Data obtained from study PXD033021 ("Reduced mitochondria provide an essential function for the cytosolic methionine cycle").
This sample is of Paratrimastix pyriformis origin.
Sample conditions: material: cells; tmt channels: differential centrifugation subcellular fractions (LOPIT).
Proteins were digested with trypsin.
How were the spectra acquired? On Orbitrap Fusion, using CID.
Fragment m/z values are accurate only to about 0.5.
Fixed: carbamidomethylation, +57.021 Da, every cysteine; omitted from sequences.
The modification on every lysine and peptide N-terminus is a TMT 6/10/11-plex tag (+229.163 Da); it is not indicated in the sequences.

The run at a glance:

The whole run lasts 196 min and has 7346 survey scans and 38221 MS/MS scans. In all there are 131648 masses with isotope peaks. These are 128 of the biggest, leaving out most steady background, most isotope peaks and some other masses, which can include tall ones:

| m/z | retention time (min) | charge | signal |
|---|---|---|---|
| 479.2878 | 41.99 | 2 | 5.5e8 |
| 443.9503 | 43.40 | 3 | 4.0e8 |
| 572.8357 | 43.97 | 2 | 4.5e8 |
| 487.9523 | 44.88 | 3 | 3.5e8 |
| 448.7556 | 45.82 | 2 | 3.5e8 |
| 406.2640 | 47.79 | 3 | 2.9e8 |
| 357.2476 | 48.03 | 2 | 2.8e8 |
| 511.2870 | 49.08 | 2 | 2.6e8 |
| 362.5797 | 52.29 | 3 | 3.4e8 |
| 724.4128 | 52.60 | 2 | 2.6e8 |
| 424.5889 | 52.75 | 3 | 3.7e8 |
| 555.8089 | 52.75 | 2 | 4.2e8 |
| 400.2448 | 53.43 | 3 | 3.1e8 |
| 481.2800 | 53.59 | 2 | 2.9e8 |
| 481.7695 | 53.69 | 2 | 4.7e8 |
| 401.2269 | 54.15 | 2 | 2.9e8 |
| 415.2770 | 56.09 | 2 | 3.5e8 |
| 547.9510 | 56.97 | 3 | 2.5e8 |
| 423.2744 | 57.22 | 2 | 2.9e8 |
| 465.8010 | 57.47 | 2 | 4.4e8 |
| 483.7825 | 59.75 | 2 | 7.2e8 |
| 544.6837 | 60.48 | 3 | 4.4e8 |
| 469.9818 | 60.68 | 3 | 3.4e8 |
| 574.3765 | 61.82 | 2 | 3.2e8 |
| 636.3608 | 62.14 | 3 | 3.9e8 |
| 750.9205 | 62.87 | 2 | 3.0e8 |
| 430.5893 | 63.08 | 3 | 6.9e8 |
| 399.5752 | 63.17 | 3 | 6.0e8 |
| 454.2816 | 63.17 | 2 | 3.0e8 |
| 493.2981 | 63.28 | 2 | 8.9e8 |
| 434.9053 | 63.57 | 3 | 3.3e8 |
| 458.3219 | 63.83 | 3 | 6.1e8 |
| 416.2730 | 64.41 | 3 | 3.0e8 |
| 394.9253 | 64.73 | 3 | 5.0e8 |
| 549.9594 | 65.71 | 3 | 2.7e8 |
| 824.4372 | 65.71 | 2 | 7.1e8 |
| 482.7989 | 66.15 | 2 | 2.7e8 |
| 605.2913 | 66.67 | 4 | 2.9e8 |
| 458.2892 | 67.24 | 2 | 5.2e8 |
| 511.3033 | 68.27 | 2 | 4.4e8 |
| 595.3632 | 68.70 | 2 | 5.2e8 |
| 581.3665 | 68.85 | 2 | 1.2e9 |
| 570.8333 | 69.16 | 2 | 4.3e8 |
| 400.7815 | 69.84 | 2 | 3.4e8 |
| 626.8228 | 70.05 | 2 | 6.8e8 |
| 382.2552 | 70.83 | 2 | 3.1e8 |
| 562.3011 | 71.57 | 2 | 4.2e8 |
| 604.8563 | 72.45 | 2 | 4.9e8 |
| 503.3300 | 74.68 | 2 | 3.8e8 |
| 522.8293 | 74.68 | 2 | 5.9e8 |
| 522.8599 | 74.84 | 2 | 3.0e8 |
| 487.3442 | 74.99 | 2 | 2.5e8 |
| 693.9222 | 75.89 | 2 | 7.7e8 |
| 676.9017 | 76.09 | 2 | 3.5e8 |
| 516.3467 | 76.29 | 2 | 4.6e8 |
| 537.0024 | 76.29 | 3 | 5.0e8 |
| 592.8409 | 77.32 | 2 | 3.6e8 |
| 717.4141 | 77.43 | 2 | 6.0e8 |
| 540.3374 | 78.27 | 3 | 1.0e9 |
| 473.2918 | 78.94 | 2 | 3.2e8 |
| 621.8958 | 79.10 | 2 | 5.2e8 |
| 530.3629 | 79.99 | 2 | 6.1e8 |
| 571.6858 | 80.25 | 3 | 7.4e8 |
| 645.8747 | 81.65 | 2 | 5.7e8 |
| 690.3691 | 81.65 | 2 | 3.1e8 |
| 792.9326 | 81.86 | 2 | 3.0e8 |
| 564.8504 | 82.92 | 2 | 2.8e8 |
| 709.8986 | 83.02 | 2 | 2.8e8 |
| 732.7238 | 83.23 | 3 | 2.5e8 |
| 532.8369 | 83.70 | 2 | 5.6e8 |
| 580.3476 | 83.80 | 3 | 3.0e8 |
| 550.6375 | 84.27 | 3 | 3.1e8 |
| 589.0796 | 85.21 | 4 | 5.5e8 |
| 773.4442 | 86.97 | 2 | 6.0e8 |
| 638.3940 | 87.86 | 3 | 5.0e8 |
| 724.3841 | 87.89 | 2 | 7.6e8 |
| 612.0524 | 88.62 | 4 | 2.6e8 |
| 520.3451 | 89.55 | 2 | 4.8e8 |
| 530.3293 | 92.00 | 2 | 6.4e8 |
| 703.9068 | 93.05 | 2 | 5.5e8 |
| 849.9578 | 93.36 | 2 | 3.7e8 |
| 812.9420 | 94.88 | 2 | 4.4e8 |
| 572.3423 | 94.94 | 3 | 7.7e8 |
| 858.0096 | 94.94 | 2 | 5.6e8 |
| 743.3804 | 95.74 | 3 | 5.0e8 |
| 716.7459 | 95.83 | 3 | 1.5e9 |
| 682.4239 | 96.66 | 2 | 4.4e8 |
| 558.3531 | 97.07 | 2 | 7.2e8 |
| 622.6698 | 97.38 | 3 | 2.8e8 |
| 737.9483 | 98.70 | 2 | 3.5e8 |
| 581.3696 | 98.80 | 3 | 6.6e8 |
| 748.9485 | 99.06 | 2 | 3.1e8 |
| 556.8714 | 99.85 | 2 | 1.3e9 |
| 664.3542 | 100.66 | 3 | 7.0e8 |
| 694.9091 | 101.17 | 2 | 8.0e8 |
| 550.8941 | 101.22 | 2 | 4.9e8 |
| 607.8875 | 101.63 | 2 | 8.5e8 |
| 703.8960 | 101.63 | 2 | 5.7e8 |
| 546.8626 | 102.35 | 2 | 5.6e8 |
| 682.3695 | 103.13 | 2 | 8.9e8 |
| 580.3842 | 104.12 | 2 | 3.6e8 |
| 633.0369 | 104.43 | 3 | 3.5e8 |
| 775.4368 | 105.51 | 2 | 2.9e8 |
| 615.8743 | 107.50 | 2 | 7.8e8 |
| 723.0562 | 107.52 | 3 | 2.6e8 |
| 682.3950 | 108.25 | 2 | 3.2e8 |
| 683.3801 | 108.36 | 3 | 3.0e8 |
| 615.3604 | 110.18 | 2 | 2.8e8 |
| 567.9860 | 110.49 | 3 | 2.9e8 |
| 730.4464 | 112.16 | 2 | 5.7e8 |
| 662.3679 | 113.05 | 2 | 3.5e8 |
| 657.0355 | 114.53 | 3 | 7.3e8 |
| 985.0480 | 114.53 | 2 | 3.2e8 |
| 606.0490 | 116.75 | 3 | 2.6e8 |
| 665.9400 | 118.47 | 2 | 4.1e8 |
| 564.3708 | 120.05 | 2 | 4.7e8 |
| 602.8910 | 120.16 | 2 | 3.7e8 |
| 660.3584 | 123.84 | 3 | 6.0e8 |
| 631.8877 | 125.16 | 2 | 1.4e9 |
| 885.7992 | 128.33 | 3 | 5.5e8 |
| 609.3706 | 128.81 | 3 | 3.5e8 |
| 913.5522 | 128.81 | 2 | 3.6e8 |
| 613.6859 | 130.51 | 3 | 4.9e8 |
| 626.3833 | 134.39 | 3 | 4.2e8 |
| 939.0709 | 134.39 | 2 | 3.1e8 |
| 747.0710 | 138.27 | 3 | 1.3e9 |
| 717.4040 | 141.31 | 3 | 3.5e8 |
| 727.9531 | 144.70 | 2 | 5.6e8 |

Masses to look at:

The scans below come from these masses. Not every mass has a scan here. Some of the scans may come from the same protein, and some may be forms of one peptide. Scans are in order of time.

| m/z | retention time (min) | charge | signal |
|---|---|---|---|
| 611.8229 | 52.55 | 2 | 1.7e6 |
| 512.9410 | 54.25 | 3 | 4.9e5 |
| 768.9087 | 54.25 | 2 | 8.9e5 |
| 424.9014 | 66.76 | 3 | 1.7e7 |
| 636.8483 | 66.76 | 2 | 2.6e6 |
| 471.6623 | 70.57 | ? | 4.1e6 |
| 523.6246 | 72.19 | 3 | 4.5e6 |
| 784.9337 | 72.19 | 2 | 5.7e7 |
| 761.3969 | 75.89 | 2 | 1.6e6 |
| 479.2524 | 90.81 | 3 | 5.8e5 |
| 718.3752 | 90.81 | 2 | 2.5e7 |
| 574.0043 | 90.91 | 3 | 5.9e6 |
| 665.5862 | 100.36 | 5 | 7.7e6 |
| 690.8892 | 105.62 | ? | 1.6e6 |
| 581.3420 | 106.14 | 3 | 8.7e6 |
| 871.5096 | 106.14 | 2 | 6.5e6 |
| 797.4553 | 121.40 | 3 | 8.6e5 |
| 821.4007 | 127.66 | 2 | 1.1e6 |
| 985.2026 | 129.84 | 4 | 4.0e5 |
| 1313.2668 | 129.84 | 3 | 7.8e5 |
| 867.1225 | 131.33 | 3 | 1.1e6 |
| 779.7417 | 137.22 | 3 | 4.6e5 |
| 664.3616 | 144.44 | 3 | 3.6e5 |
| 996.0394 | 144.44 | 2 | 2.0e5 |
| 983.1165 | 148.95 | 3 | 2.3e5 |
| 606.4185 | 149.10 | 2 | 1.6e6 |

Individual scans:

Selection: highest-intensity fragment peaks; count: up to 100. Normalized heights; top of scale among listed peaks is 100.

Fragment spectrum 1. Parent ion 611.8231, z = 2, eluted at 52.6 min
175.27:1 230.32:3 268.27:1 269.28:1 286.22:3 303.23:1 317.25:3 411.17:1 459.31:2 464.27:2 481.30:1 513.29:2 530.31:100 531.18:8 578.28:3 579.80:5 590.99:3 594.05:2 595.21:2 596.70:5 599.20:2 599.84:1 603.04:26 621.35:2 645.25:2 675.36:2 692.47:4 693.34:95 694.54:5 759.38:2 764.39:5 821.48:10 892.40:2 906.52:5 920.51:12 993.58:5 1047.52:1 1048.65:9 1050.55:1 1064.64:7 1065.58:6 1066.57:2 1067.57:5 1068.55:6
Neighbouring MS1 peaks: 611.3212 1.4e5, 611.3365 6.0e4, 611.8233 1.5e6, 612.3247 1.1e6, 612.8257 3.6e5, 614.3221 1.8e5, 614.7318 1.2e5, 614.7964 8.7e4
Top candidate: SFNDAGVQR - 0.99
From: Autophagy-related protein 27 (PAPYR_838, A0ABQ8V154)
Peak assignments: 530.31 = y5, 693.34 = b4, 603.04 = precursor-H2O++, 920.51 = b7, 821.48 = b6, 1048.65 = b8, 531.18 = y5 isotope, 764.39 = b5, 906.52 = y8, 230.32 = y4++, 286.22 = y2-NH3, 317.25 = b1, 578.28 = b3, 459.31 = y4, 464.27 = b2, 513.29 = y5-NH3, 759.38 = y7, 675.36 = b4-H2O, 303.23 = y2

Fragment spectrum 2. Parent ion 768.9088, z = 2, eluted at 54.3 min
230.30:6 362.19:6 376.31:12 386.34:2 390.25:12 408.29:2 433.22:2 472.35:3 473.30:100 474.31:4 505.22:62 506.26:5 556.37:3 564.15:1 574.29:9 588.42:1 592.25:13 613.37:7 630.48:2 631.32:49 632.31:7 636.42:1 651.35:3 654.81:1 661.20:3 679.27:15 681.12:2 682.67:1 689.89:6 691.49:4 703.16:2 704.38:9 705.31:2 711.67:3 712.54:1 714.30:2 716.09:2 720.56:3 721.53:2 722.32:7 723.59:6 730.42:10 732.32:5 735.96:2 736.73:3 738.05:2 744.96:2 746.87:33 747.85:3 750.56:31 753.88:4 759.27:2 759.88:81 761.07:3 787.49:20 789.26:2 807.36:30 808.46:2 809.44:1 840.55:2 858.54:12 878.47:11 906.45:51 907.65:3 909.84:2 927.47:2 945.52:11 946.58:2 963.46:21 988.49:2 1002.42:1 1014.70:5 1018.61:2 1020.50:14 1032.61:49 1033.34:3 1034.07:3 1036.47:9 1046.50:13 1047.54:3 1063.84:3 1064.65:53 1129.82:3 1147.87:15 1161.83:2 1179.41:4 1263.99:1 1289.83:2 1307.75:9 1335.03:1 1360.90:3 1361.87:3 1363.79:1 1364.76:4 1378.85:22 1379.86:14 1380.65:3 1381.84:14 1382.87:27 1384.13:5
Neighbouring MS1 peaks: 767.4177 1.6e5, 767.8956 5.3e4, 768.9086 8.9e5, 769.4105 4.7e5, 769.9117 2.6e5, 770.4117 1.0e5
Top candidate: CDSSAGVGTPK - 0.99
From: Autophagy-related protein 27 (PAPYR_838, A0ABQ8V154)
Peak assignments: 473.30 = y2, 759.88 = precursor-H2O++, 505.22 = b2, 1064.65 = b9, 906.45 = b7, 631.32 = y4, 1032.61 = y9, 807.36 = b6, 963.46 = b8, 787.49 = y6, 679.27 = b4, 592.25 = b3, 1046.50 = b9-H2O, 858.54 = y7, 376.31 = y1, 390.25 = b1, 878.47 = a7, 945.52 = y8 or b8-H2O, 730.42 = y5, 1036.47 = a9, 722.32 = a5, 613.37 = y4-H2O, 632.31 = y4 isotope, 362.19 = a1, 732.32 = b5-H2O, 506.26 = b2 isotope, 474.31 = y2 isotope, 651.35 = a4, 1047.54 = b9-H2O isotope, 556.37 = y3-H2O, 661.20 = b4-H2O, 808.46 = b6 isotope, 927.47 = y8-H2O, 840.55 = y7-H2O

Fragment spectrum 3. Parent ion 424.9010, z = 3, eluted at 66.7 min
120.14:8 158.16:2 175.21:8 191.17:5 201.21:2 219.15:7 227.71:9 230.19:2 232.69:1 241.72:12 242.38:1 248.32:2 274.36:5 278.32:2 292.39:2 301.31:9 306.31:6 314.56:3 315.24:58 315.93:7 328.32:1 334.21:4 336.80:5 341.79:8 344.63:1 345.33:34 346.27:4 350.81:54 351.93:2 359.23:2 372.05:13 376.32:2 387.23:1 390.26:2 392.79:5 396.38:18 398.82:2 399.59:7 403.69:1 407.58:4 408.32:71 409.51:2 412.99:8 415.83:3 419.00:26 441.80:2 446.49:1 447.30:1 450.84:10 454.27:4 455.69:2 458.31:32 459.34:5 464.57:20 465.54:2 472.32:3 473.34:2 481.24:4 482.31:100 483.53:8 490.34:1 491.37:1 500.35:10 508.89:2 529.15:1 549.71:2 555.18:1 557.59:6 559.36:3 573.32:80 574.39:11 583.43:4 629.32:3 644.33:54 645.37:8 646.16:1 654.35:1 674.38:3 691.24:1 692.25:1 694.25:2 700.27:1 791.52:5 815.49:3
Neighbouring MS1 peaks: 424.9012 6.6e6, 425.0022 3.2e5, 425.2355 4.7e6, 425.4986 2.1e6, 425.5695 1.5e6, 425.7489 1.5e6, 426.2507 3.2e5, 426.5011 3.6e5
Top candidate: DHFADIAVR - 0.99
From: CCT-beta (PAPYR_4665, A0ABQ8UPV6)
Peak assignments: 482.31 = b2, 573.32 = y5, 408.32 = b5++, 315.24 = b3++, 350.81 = b4++, 644.33 = y6, 345.33 = y3 or b1, 458.31 = y4, 419.00 = precursor-H2O+++, 464.57 = y8++ or b6++, 396.38 = y7++, 241.72 = b2++, 574.39 = y5 isotope, 500.35 = b7++, 120.14 = imm F, 645.37 = y6 isotope, 175.21 = y1, 791.52 = y7, 459.34 = y4 isotope, 274.36 = y2, 454.27 = a2, 629.32 = b3, 815.49 = b5

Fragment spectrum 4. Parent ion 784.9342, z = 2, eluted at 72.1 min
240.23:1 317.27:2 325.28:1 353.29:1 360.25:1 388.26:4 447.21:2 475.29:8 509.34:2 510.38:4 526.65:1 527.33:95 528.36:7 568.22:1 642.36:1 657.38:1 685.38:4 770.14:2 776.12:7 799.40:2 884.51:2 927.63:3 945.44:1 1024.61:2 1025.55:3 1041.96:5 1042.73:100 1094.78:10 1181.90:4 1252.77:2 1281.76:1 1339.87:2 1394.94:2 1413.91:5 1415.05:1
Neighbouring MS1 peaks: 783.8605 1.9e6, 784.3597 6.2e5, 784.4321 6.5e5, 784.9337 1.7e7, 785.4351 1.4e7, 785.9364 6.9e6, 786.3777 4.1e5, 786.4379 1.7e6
Top candidate: SASPINQDPAALR - 0.99
From: CCT-beta (PAPYR_4665, A0ABQ8UPV6)
Peak assignments: 1042.73 = b8, 527.33 = y5, 1094.78 = y10, 475.29 = b3, 776.12 = precursor-H2O++, 528.36 = y5 isotope, 1181.90 = y11, 510.38 = y5-NH3, 685.38 = b5, 388.26 = b2, 927.63 = b7, 1025.55 = b8-NH3, 1252.77 = y12, 317.27 = b1, 884.51 = y8, 1394.94 = b12, 1024.61 = b8-H2O, 799.40 = b6, 1281.76 = b11, 360.25 = a2

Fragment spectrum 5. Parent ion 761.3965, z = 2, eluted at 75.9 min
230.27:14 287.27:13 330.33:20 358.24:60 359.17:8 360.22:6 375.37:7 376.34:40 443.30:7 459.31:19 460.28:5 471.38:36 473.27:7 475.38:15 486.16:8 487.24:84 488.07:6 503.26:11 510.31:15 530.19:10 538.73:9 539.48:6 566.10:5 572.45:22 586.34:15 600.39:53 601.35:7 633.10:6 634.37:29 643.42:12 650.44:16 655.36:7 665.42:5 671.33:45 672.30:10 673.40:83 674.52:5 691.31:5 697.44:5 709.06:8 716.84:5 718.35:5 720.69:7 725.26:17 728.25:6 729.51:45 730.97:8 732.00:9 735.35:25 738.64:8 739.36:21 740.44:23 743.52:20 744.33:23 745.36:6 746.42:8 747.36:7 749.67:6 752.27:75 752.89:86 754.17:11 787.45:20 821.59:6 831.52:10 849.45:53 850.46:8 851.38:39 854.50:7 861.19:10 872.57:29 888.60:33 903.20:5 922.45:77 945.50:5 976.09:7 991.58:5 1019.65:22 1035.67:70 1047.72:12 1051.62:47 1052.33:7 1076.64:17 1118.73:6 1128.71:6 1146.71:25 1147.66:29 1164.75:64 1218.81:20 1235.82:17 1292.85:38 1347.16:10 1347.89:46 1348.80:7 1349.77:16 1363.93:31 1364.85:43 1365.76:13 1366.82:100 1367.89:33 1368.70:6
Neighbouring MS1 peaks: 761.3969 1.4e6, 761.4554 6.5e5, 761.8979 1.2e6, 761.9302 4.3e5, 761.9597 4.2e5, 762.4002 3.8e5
Top candidate: GAEIASNFGAAER - 0.99
From: CCT-beta (PAPYR_4665, A0ABQ8UPV6)
Peak assignments: 487.24 = b3, 922.45 = y9, 752.27 = precursor-H2O++, 1035.67 = y10, 1164.75 = y11, 358.24 = b2, 600.39 = b4, 1347.89 = b12, 671.33 = b5, 851.38 = y8, 872.57 = b7, 1147.66 = b10, 740.44 = b6-H2O, 1019.65 = b8, 572.45 = a4, 1218.81 = b11, 330.33 = a2, 459.31 = a3, 1076.64 = b9, 1235.82 = y12, 650.44 = y6, 287.27 = b1, 643.42 = a5, 503.26 = y5, 672.30 = b5 isotope, 359.17 = b2 isotope, 486.16 = y5-NH3, 746.42 = y7-H2O, 854.50 = b7-H2O, 375.37 = y3, 1348.80 = b12 isotope, 601.35 = b4 isotope, 488.07 = b3 isotope, 991.58 = a8

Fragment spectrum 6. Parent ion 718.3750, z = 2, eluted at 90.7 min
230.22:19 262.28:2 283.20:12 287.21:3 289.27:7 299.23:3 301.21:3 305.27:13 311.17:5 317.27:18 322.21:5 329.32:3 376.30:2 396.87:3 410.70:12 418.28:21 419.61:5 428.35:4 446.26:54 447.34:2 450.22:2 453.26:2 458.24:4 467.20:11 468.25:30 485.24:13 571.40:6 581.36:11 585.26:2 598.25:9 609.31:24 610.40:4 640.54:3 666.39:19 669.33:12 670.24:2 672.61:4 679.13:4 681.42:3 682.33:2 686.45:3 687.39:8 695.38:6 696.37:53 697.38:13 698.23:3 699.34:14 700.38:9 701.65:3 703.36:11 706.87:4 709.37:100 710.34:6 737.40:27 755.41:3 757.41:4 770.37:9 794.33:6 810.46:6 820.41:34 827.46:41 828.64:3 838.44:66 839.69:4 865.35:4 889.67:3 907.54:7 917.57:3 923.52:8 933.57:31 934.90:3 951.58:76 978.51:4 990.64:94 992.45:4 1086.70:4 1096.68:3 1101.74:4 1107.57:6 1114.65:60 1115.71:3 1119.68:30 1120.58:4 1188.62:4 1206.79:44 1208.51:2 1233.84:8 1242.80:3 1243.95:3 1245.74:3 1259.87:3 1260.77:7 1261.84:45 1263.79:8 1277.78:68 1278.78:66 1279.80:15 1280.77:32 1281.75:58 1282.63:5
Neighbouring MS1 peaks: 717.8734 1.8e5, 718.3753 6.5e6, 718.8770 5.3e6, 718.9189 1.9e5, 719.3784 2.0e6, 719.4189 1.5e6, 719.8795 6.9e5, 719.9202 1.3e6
Top candidate: SEYGATIYFR - 0.99
From: Autophagy-related protein 27 (PAPYR_838, A0ABQ8V154)
Peak assignments: 709.37 = precursor-H2O++, 990.64 = y8, 951.58 = b7, 838.44 = b6, 1114.65 = b8, 446.26 = b2, 827.46 = y7, 820.41 = b6-H2O, 933.57 = b7-H2O, 1119.68 = y9, 468.25 = y3-NH3, 737.40 = b5, 609.31 = b3, 418.28 = a2, 666.39 = b4, 317.27 = b1, 699.34 = y5, 305.27 = y2-NH3, 485.24 = y3, 467.20 = y3-H2O, 581.36 = a3 or y4-NH3, 598.25 = y4, 770.37 = y6, 923.52 = a7, 289.27 = a1, 322.21 = y2, 1120.58 = y9 isotope, 428.35 = b2-H2O, 610.40 = b3 isotope, 828.64 = y7 isotope, 681.42 = y5-H2O, 1115.71 = b8 isotope, 1096.68 = b8-H2O, 447.34 = b2 isotope

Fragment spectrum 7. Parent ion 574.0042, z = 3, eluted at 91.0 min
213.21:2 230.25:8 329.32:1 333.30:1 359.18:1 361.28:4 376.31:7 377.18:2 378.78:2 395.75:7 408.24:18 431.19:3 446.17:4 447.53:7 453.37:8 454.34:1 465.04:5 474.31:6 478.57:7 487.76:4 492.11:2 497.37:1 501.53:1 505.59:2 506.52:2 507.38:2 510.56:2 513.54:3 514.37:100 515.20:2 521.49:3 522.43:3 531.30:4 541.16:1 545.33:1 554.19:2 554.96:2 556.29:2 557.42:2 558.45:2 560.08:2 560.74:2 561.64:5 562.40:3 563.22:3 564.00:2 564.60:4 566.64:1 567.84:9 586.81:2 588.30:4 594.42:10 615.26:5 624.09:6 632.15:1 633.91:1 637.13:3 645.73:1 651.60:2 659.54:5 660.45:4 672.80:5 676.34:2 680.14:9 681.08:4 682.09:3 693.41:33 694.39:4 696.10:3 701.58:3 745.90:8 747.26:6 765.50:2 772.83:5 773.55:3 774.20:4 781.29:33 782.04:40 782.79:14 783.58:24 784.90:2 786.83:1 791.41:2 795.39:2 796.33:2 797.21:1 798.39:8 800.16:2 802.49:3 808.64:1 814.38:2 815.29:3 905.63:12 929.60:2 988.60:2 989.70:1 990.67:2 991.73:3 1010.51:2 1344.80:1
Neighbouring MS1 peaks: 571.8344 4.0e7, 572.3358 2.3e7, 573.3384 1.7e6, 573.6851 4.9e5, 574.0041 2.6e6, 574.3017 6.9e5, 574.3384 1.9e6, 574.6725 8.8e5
Top candidate: MLNARPDVFAK - 0.99
From: Uncharacterized protein (PAPYR_3649, A0ABQ8UP75)
Peak assignments: 514.37 = b7++, 693.41 = y4, 408.24 = b5++, 905.63 = y6, 594.42 = y3, 680.14 = y10++, 453.37 = y6++, 376.31 = y1, 474.31 = b2, 624.09 = y9++, 659.54 = b4, 531.30 = y7++, 361.28 = b1, 588.30 = b3, 694.39 = y4 isotope, 377.18 = y1 isotope

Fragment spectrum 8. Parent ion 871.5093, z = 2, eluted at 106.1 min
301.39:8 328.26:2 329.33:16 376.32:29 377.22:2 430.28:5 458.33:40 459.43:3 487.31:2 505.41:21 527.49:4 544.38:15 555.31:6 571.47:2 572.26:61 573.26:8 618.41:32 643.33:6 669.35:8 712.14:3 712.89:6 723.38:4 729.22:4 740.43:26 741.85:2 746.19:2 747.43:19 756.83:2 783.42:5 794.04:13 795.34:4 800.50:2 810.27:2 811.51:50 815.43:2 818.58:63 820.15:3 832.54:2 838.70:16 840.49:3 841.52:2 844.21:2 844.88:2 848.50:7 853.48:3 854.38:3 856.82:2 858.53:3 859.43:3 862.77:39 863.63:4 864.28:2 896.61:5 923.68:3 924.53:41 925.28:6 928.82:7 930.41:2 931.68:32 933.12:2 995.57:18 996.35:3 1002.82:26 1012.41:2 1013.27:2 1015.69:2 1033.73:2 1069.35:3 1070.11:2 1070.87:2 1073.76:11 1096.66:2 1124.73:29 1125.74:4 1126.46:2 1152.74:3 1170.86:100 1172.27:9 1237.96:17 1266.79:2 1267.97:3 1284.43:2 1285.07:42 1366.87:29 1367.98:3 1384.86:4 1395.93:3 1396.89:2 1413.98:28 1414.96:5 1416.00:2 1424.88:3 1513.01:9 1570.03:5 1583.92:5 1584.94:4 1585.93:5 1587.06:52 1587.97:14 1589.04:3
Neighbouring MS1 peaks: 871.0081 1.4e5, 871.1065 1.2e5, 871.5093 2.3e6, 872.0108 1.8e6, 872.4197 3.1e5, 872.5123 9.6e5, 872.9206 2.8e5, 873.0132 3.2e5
Top candidate: VENPAAIAELEK - 0.99
From: CCT-beta (PAPYR_4665, A0ABQ8UPV6)
Peak assignments: 1170.86 = y9, 818.58 = y5, 572.26 = b3, 811.51 = b6, 1285.07 = y10, 924.53 = b7, 458.33 = b2, 862.77 = precursor-H2O++, 618.41 = y3, 931.68 = y6, 376.32 = y1, 1366.87 = b11, 1124.73 = b9, 1413.98 = y11, 1002.82 = y7, 740.43 = b5, 505.41 = y2, 747.43 = y4, 995.57 = b8, 1237.96 = b10, 329.33 = b1, 544.38 = a3, 1073.76 = y8, 301.39 = a1, 669.35 = b4, 573.26 = b3 isotope, 555.31 = b3-NH3, 430.28 = a2, 896.61 = a7, 1414.96 = y11 isotope, 1125.74 = b9 isotope, 723.38 = b5-NH3, 1367.98 = b11 isotope, 459.43 = b2 isotope, 1395.93 = y11-H2O, 1152.74 = y9-H2O, 1266.79 = y10-H2O, 1096.66 = a9, 487.31 = y2-H2O, 800.50 = y5-H2O, 377.22 = y1 isotope

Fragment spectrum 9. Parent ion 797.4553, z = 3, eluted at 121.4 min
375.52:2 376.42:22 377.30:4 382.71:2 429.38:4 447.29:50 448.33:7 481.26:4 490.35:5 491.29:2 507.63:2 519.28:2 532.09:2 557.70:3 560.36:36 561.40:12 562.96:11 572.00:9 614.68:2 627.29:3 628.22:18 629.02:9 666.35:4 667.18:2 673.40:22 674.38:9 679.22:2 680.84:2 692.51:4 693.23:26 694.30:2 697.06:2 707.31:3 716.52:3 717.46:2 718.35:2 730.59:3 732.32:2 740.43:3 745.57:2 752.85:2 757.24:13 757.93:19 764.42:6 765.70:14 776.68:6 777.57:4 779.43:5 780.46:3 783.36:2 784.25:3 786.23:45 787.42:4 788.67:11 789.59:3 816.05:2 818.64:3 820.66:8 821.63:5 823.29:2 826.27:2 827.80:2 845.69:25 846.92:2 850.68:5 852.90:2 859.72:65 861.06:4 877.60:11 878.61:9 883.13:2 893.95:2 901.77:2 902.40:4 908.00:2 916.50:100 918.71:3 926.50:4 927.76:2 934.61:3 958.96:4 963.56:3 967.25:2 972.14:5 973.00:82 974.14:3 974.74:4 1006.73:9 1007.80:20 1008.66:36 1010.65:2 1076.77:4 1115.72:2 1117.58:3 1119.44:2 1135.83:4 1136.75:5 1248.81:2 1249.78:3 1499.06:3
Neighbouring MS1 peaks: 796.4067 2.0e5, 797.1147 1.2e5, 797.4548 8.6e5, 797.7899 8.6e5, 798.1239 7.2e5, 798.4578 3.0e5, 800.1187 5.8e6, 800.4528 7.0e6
Top candidate: VGAGLHQSYLEEGFLLAK - 0.99
From: CCT-beta (PAPYR_4665, A0ABQ8UPV6)
Peak assignments: 973.00 = b16++, 859.72 = b14++, 447.29 = y2, 786.23 = b13++, 560.36 = y3, 693.23 = b11++, 376.42 = y1, 673.40 = y4, 1007.80 = b17++, 628.22 = b10++, 757.24 = b12++, 561.40 = y3 isotope, 877.60 = y6, 562.96 = b9-H2O++, 572.00 = b9++, 1006.73 = y7, 674.38 = y4 isotope, 820.66 = y5, 448.33 = y2 isotope, 764.42 = b6, 821.63 = y5 isotope, 377.30 = y1 isotope, 1135.83 = y8, 627.29 = b5, 1248.81 = y9

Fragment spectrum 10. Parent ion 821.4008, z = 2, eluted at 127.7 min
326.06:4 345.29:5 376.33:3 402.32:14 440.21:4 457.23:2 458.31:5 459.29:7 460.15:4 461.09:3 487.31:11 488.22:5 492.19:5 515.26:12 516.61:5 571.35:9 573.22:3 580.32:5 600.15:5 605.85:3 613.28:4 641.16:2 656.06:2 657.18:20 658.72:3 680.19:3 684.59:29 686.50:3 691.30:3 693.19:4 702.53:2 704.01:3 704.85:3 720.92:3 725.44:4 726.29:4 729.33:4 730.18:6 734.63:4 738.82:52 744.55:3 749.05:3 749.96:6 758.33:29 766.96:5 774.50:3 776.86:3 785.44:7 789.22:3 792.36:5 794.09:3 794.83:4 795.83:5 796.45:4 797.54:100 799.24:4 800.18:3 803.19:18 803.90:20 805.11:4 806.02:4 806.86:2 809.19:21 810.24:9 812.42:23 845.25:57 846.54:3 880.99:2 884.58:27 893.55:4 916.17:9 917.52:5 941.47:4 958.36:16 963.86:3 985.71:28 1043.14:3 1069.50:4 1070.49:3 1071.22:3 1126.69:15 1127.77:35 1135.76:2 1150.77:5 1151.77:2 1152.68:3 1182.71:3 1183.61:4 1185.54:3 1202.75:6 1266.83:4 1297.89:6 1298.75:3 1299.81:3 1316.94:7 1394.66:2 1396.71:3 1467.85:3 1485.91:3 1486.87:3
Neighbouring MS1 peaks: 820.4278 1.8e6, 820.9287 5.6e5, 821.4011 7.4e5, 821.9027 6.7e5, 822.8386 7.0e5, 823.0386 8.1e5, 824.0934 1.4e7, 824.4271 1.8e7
Top candidate: VQNILSTGCNCF - 0.99
From: CCT-beta (PAPYR_4665, A0ABQ8UPV6)
Peak assignments: 797.54 = b5, 845.25 = y7, 758.33 = y6, 684.59 = b4, 985.71 = b7, 884.58 = b6, 812.42 = precursor-H2O++, 657.18 = y5, 958.36 = y8, 571.35 = b3, 1202.75 = b9, 600.15 = y4, 326.06 = y2, 941.47 = y8-NH3, 457.23 = b2

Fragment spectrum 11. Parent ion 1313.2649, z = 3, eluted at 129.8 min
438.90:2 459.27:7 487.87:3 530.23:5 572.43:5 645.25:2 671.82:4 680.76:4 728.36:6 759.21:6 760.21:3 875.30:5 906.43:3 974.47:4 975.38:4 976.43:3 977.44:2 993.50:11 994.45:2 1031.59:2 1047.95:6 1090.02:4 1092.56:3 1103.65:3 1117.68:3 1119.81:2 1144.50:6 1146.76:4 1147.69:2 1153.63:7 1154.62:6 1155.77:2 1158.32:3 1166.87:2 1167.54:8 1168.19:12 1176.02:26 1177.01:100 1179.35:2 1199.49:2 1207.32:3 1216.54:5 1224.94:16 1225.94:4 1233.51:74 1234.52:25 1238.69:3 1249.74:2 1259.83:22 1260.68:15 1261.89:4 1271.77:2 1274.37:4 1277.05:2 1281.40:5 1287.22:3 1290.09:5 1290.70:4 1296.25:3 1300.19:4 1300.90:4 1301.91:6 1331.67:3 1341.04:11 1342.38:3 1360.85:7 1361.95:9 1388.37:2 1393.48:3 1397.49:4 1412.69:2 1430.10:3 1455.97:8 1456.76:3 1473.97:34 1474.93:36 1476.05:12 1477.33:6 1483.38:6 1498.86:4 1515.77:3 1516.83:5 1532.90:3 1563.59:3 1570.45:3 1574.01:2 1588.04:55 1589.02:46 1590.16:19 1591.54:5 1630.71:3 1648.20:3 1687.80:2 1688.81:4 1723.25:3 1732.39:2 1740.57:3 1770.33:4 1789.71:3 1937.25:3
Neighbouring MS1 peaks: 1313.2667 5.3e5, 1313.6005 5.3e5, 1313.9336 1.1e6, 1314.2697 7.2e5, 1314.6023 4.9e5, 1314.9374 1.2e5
Top candidate: GITASTDVGDITLNPCGTM[Oxidation]TGDSQFCSFNDAGVQR - 0.99
From: Autophagy-related protein 27 (PAPYR_838, A0ABQ8V154)
Peak assignments: 1588.04 = b14, 1589.02 = b14 isotope, 1473.97 = b13, 1176.02 = y21++, 1259.83 = b11, 1224.94 = y22-NH3++, 1260.68 = b11 isotope, 993.50 = y9, 1455.97 = b13-H2O, 459.27 = y4, 1360.85 = b12, 1153.63 = y10, 572.43 = b4, 1516.83 = b27++, 1146.76 = b10, 906.43 = y8, 1515.77 = y13, 1630.71 = y14, 1031.59 = b9, 994.45 = y9 isotope, 1687.80 = y15, 1147.69 = b10 isotope

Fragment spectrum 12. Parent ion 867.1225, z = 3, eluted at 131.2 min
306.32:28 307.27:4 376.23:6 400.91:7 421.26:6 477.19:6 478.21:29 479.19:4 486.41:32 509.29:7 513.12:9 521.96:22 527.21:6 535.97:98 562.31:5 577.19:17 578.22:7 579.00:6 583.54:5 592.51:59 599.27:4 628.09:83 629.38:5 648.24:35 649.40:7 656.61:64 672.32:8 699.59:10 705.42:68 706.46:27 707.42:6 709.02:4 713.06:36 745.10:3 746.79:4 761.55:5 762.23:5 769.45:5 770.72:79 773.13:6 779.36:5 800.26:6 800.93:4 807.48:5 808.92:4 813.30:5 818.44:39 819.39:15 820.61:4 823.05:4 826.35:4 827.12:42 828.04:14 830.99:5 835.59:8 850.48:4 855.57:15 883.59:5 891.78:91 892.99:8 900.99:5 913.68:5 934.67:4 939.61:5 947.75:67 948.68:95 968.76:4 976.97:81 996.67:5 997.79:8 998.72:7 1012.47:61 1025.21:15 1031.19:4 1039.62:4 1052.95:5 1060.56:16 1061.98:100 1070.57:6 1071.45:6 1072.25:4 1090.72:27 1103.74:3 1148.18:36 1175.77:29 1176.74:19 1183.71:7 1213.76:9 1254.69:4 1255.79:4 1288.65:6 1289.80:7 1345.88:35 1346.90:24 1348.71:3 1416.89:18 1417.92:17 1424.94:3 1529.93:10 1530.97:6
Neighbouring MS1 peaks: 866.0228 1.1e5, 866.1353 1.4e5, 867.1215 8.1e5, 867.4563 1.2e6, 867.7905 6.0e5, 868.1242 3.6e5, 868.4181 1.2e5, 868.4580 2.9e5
Top candidate: AAHYQGNVLAGLDLELGAVGDMR - 0.99
From: CCT-beta (PAPYR_4665, A0ABQ8UPV6)
Peak assignments: 1061.98 = b19++, 535.97 = b8++, 891.78 = b15++, 628.09 = b10++, 976.97 = b17++, 770.72 = b13++, 705.42 = y7, 947.75 = y9, 656.61 = b11++, 1012.47 = b18++, 592.51 = b9++, 827.12 = b14++, 818.44 = y8, 713.06 = b12++, 1345.88 = y13, 648.24 = y6, 486.41 = b7++, 1175.77 = y11, 478.21 = y4, 306.32 = y2, 706.46 = y7 isotope, 1346.90 = y13 isotope, 1176.74 = y11 isotope, 1416.89 = y14, 577.19 = y5, 1417.92 = y14 isotope, 1060.56 = y10, 819.39 = y8 isotope, 1529.93 = y15, 578.22 = y5 isotope, 649.40 = y6 isotope, 1183.71 = b9, 509.29 = b3, 1288.65 = y12, 421.26 = y3, 1530.97 = y15 isotope, 1070.57 = b8, 1254.69 = b10, 709.02 = y14++, 1255.79 = b10 isotope, 479.19 = y4 isotope, 1424.94 = b12

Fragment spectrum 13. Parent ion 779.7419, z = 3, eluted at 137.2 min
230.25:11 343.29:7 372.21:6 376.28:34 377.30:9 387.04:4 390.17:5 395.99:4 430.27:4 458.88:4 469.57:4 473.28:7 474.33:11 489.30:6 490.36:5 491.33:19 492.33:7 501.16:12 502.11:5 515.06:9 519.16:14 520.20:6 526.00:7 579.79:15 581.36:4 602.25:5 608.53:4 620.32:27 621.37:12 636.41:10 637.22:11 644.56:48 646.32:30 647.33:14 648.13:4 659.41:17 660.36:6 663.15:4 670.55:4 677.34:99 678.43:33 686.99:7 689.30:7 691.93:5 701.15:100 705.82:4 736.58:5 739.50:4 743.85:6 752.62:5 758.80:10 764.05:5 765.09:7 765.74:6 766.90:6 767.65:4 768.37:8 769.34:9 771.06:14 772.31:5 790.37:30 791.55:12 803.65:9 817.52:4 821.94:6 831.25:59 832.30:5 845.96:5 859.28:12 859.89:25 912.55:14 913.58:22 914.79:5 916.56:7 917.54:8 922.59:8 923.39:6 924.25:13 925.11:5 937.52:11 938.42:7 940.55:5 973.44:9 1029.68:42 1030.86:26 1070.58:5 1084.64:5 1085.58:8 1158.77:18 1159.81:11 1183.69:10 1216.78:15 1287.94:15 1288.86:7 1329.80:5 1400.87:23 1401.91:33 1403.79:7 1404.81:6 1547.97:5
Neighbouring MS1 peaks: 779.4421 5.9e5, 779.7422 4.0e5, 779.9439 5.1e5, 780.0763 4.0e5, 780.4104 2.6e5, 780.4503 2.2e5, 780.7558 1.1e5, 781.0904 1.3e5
Top candidate: LGQCDLIEEIM[Oxidation]IGEDK - 0.99
From: CCT-beta (PAPYR_4665, A0ABQ8UPV6)
Peak assignments: 701.15 = b10++, 677.34 = y4, 831.25 = b12++, 644.56 = b9++, 1029.68 = b7, 376.28 = y1, 678.43 = y4 isotope, 790.37 = y5, 620.32 = y3, 1030.86 = b7 isotope, 859.89 = b13++, 1400.87 = b10, 491.33 = y2, 1158.77 = b8, 659.41 = y4-H2O, 579.79 = b8++, 924.25 = b14++, 791.55 = y5 isotope, 621.37 = y3 isotope, 937.52 = y6, 474.33 = y2-NH3, 1159.81 = b8 isotope, 803.65 = b5, 377.30 = y1 isotope, 343.29 = b1, 916.56 = b6, 492.33 = y2 isotope, 526.00 = y7++, 473.28 = y2-H2O, 938.42 = y6 isotope, 372.21 = a2, 1547.97 = b11

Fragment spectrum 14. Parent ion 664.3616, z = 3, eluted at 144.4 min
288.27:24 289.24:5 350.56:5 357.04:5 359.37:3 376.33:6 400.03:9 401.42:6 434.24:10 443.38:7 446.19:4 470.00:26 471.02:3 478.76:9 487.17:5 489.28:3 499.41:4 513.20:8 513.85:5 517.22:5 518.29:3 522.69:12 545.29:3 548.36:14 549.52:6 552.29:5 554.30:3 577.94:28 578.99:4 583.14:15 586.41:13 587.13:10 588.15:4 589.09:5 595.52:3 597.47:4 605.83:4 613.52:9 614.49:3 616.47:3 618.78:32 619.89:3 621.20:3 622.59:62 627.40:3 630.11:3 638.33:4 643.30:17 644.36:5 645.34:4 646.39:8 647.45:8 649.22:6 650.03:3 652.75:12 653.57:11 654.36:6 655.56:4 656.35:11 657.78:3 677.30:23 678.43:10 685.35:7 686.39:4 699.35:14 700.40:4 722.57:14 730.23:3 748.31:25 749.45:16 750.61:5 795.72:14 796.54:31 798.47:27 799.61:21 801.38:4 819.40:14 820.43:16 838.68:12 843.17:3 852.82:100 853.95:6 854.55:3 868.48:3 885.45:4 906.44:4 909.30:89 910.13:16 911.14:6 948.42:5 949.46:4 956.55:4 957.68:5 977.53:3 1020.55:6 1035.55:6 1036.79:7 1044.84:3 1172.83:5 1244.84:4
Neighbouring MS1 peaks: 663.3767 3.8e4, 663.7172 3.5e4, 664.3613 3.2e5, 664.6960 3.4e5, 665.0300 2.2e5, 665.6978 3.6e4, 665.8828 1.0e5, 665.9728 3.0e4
Top candidate: EQVLVSASEAAEM[Oxidation]ILR - 0.99
From: CCT-beta (PAPYR_4665, A0ABQ8UPV6)
Peak assignments: 852.82 = b14++, 909.30 = b15++, 622.59 = b10++, 577.94 = b9-H2O++, 798.47 = b5, 748.31 = y6, 288.27 = y2, 677.30 = y5, 699.35 = b4, 819.40 = y7, 795.72 = b13++, 548.36 = y4, 722.57 = b12++, 586.41 = b3, 522.69 = b8++, 587.13 = b9++, 678.43 = y5 isotope, 613.52 = b10-H2O++, 549.52 = y4 isotope, 1035.55 = y9, 948.42 = y8, 487.17 = b2, 700.40 = b4 isotope, 885.45 = b6, 956.55 = b7, 949.46 = y8 isotope

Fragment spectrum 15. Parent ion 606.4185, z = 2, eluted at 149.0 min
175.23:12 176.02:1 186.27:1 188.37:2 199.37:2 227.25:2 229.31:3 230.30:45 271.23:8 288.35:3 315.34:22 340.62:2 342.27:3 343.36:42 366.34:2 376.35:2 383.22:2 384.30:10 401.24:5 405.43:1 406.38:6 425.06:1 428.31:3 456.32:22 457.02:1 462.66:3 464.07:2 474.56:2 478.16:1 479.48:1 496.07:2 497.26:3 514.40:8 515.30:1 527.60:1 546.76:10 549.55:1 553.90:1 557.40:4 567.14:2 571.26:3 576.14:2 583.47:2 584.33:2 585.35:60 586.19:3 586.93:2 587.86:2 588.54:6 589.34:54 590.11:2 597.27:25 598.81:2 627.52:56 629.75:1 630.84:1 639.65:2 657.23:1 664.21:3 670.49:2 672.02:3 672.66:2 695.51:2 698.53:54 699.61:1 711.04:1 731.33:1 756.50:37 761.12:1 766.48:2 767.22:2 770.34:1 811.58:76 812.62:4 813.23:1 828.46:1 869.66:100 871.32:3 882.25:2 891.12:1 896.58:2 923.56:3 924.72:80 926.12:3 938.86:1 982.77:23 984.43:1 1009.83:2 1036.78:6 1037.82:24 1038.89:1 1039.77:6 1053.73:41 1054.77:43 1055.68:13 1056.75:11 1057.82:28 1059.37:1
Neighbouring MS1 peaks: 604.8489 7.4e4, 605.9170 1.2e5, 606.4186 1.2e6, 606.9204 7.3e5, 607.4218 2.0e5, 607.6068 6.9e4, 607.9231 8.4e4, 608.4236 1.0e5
Top candidate: IIEIILLR - 0.80; or LLELLLLR - 0.15
The I/L forms fit the peaks equally well.
From: Uncharacterized protein (PAPYR_3649, A0ABQ8UP75)
Peak assignments, assuming the first: 869.66 = y7, 924.72 = b6, 811.58 = b5, 585.35 = b3, 627.52 = y5, 698.53 = b4, 343.36 = b1, 756.50 = y6, 597.27 = precursor-H2O++, 1037.82 = b7, 456.32 = b2, 315.34 = a1, 175.23 = y1, 384.30 = y3-NH3, 514.40 = y4, 271.23 = y2-NH3, 401.24 = y3, 557.40 = a3, 812.62 = b5 isotope, 288.35 = y2, 428.31 = a2, 586.19 = b3 isotope, 1009.83 = a7, 1038.89 = b7 isotope, 699.61 = b4 isotope, 515.30 = y4 isotope

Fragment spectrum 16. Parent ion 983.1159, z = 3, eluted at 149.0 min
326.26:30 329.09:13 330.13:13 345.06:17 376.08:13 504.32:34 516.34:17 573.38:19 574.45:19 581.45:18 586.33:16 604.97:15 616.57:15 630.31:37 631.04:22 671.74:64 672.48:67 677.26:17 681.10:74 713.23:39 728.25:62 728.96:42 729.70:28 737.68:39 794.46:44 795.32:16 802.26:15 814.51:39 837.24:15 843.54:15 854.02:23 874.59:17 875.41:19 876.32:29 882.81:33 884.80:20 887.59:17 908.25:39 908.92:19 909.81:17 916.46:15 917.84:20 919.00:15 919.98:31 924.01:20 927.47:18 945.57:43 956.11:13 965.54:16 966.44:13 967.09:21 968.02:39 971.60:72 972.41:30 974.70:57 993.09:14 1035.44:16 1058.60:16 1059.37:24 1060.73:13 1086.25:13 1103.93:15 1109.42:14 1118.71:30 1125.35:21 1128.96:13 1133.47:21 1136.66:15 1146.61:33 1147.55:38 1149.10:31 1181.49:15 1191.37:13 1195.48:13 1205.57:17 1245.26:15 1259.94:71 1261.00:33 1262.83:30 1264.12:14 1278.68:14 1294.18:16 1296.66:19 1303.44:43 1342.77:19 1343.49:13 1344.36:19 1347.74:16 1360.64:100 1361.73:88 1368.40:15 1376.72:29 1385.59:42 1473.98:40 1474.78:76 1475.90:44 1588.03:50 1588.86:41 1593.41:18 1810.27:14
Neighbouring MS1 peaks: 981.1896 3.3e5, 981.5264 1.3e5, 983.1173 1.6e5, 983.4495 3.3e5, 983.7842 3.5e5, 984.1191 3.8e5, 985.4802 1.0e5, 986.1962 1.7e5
Relative to scan 11, the neutral mass is about 990.45 Da lighter. Recurring here: that scan's b11, b13 and b14.
Top candidate: GITASTDVGDITLNPCGTMTGDSQFC - 0.90
From: Autophagy-related protein 27 (PAPYR_838, A0ABQ8V154)
Peak assignments: 1360.64 = y12, 1361.73 = y12 isotope, 1474.78 = y13, 1259.94 = b11, 974.70 = b8, 1588.03 = b14, 1475.90 = y13 isotope, 794.46 = b14++, 945.57 = y8, 1385.59 = b25++, 1588.86 = b14 isotope, 1473.98 = b13, 814.51 = y7, 737.68 = b13++, 713.23 = y6, 1261.00 = b11 isotope, 1146.61 = b10 or b21++, 326.26 = y2, 1342.77 = b12-H2O or y12-H2O, 927.47 = y8-H2O, 1109.42 = b20-H2O++, 1195.48 = b22-H2O++

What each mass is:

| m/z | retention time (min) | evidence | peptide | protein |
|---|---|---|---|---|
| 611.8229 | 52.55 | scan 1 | SFNDAGVQR | Autophagy-related protein 27 (A0ABQ8V154) |
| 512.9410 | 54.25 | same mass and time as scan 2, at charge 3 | CDSSAGVGTPK | Autophagy-related protein 27 (A0ABQ8V154) |
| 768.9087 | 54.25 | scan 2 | CDSSAGVGTPK | Autophagy-related protein 27 (A0ABQ8V154) |
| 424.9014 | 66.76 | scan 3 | DHFADIAVR | CCT-beta (A0ABQ8UPV6) |
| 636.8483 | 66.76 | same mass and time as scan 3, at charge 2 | DHFADIAVR | CCT-beta (A0ABQ8UPV6) |
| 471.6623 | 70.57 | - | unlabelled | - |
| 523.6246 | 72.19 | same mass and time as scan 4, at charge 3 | SASPINQDPAALR | CCT-beta (A0ABQ8UPV6) |
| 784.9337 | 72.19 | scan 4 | SASPINQDPAALR | CCT-beta (A0ABQ8UPV6) |
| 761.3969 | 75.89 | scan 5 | GAEIASNFGAAER | CCT-beta (A0ABQ8UPV6) |
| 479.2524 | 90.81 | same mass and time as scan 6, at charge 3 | SEYGATIYFR | Autophagy-related protein 27 (A0ABQ8V154) |
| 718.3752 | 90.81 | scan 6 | SEYGATIYFR | Autophagy-related protein 27 (A0ABQ8V154) |
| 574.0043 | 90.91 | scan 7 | MLNARPDVFAK | Uncharacterized protein (A0ABQ8UP75) |
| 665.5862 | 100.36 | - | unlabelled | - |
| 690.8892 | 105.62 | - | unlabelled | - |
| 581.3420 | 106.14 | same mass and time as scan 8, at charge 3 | VENPAAIAELEK | CCT-beta (A0ABQ8UPV6) |
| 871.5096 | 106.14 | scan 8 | VENPAAIAELEK | CCT-beta (A0ABQ8UPV6) |
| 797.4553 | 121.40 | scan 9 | VGAGLHQSYLEEGFLLAK | CCT-beta (A0ABQ8UPV6) |
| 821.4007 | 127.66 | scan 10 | VQNILSTGCNCF | CCT-beta (A0ABQ8UPV6) |
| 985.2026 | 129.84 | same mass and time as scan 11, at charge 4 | GITASTDVGDITLNPCGTM[Oxidation]TGDSQFCSFNDAGVQR | Autophagy-related protein 27 (A0ABQ8V154) |
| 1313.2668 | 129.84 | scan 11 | GITASTDVGDITLNPCGTM[Oxidation]TGDSQFCSFNDAGVQR | Autophagy-related protein 27 (A0ABQ8V154) |
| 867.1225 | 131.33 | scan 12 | AAHYQGNVLAGLDLELGAVGDMR | CCT-beta (A0ABQ8UPV6) |
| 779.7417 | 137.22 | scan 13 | LGQCDLIEEIM[Oxidation]IGEDK | CCT-beta (A0ABQ8UPV6) |
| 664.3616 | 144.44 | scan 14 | EQVLVSASEAAEM[Oxidation]ILR | CCT-beta (A0ABQ8UPV6) |
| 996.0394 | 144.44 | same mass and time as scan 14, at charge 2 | EQVLVSASEAAEM[Oxidation]ILR | CCT-beta (A0ABQ8UPV6) |
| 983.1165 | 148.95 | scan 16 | GITASTDVGDITLNPCGTMTGDSQFC | Autophagy-related protein 27 (A0ABQ8V154) |
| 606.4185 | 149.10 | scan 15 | IIEIILLR (I or L uncertain) | Uncharacterized protein (A0ABQ8UP75) |

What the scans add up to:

- Scans 1, 2, 6, 11 and 16: 5 peptides of Autophagy-related protein 27 (PAPYR_838, A0ABQ8V154). These scans cover residues 35-69 and 102-122 of its 225 residues.
- Scans 3, 4, 5, 8, 9, 10, 12, 13 and 14: 9 peptides of CCT-beta (PAPYR_4665, A0ABQ8UPV6). These scans cover residues 138-150, 171-179, 199-216, 252-263, 273-284, 322-334, 337-352, 461-483 and 495-510 of its 529 residues.
- Scans 7 and 15: 2 peptides of Uncharacterized protein (PAPYR_3649, A0ABQ8UP75). These scans cover residues 78-85 and 113-123 of its 196 residues.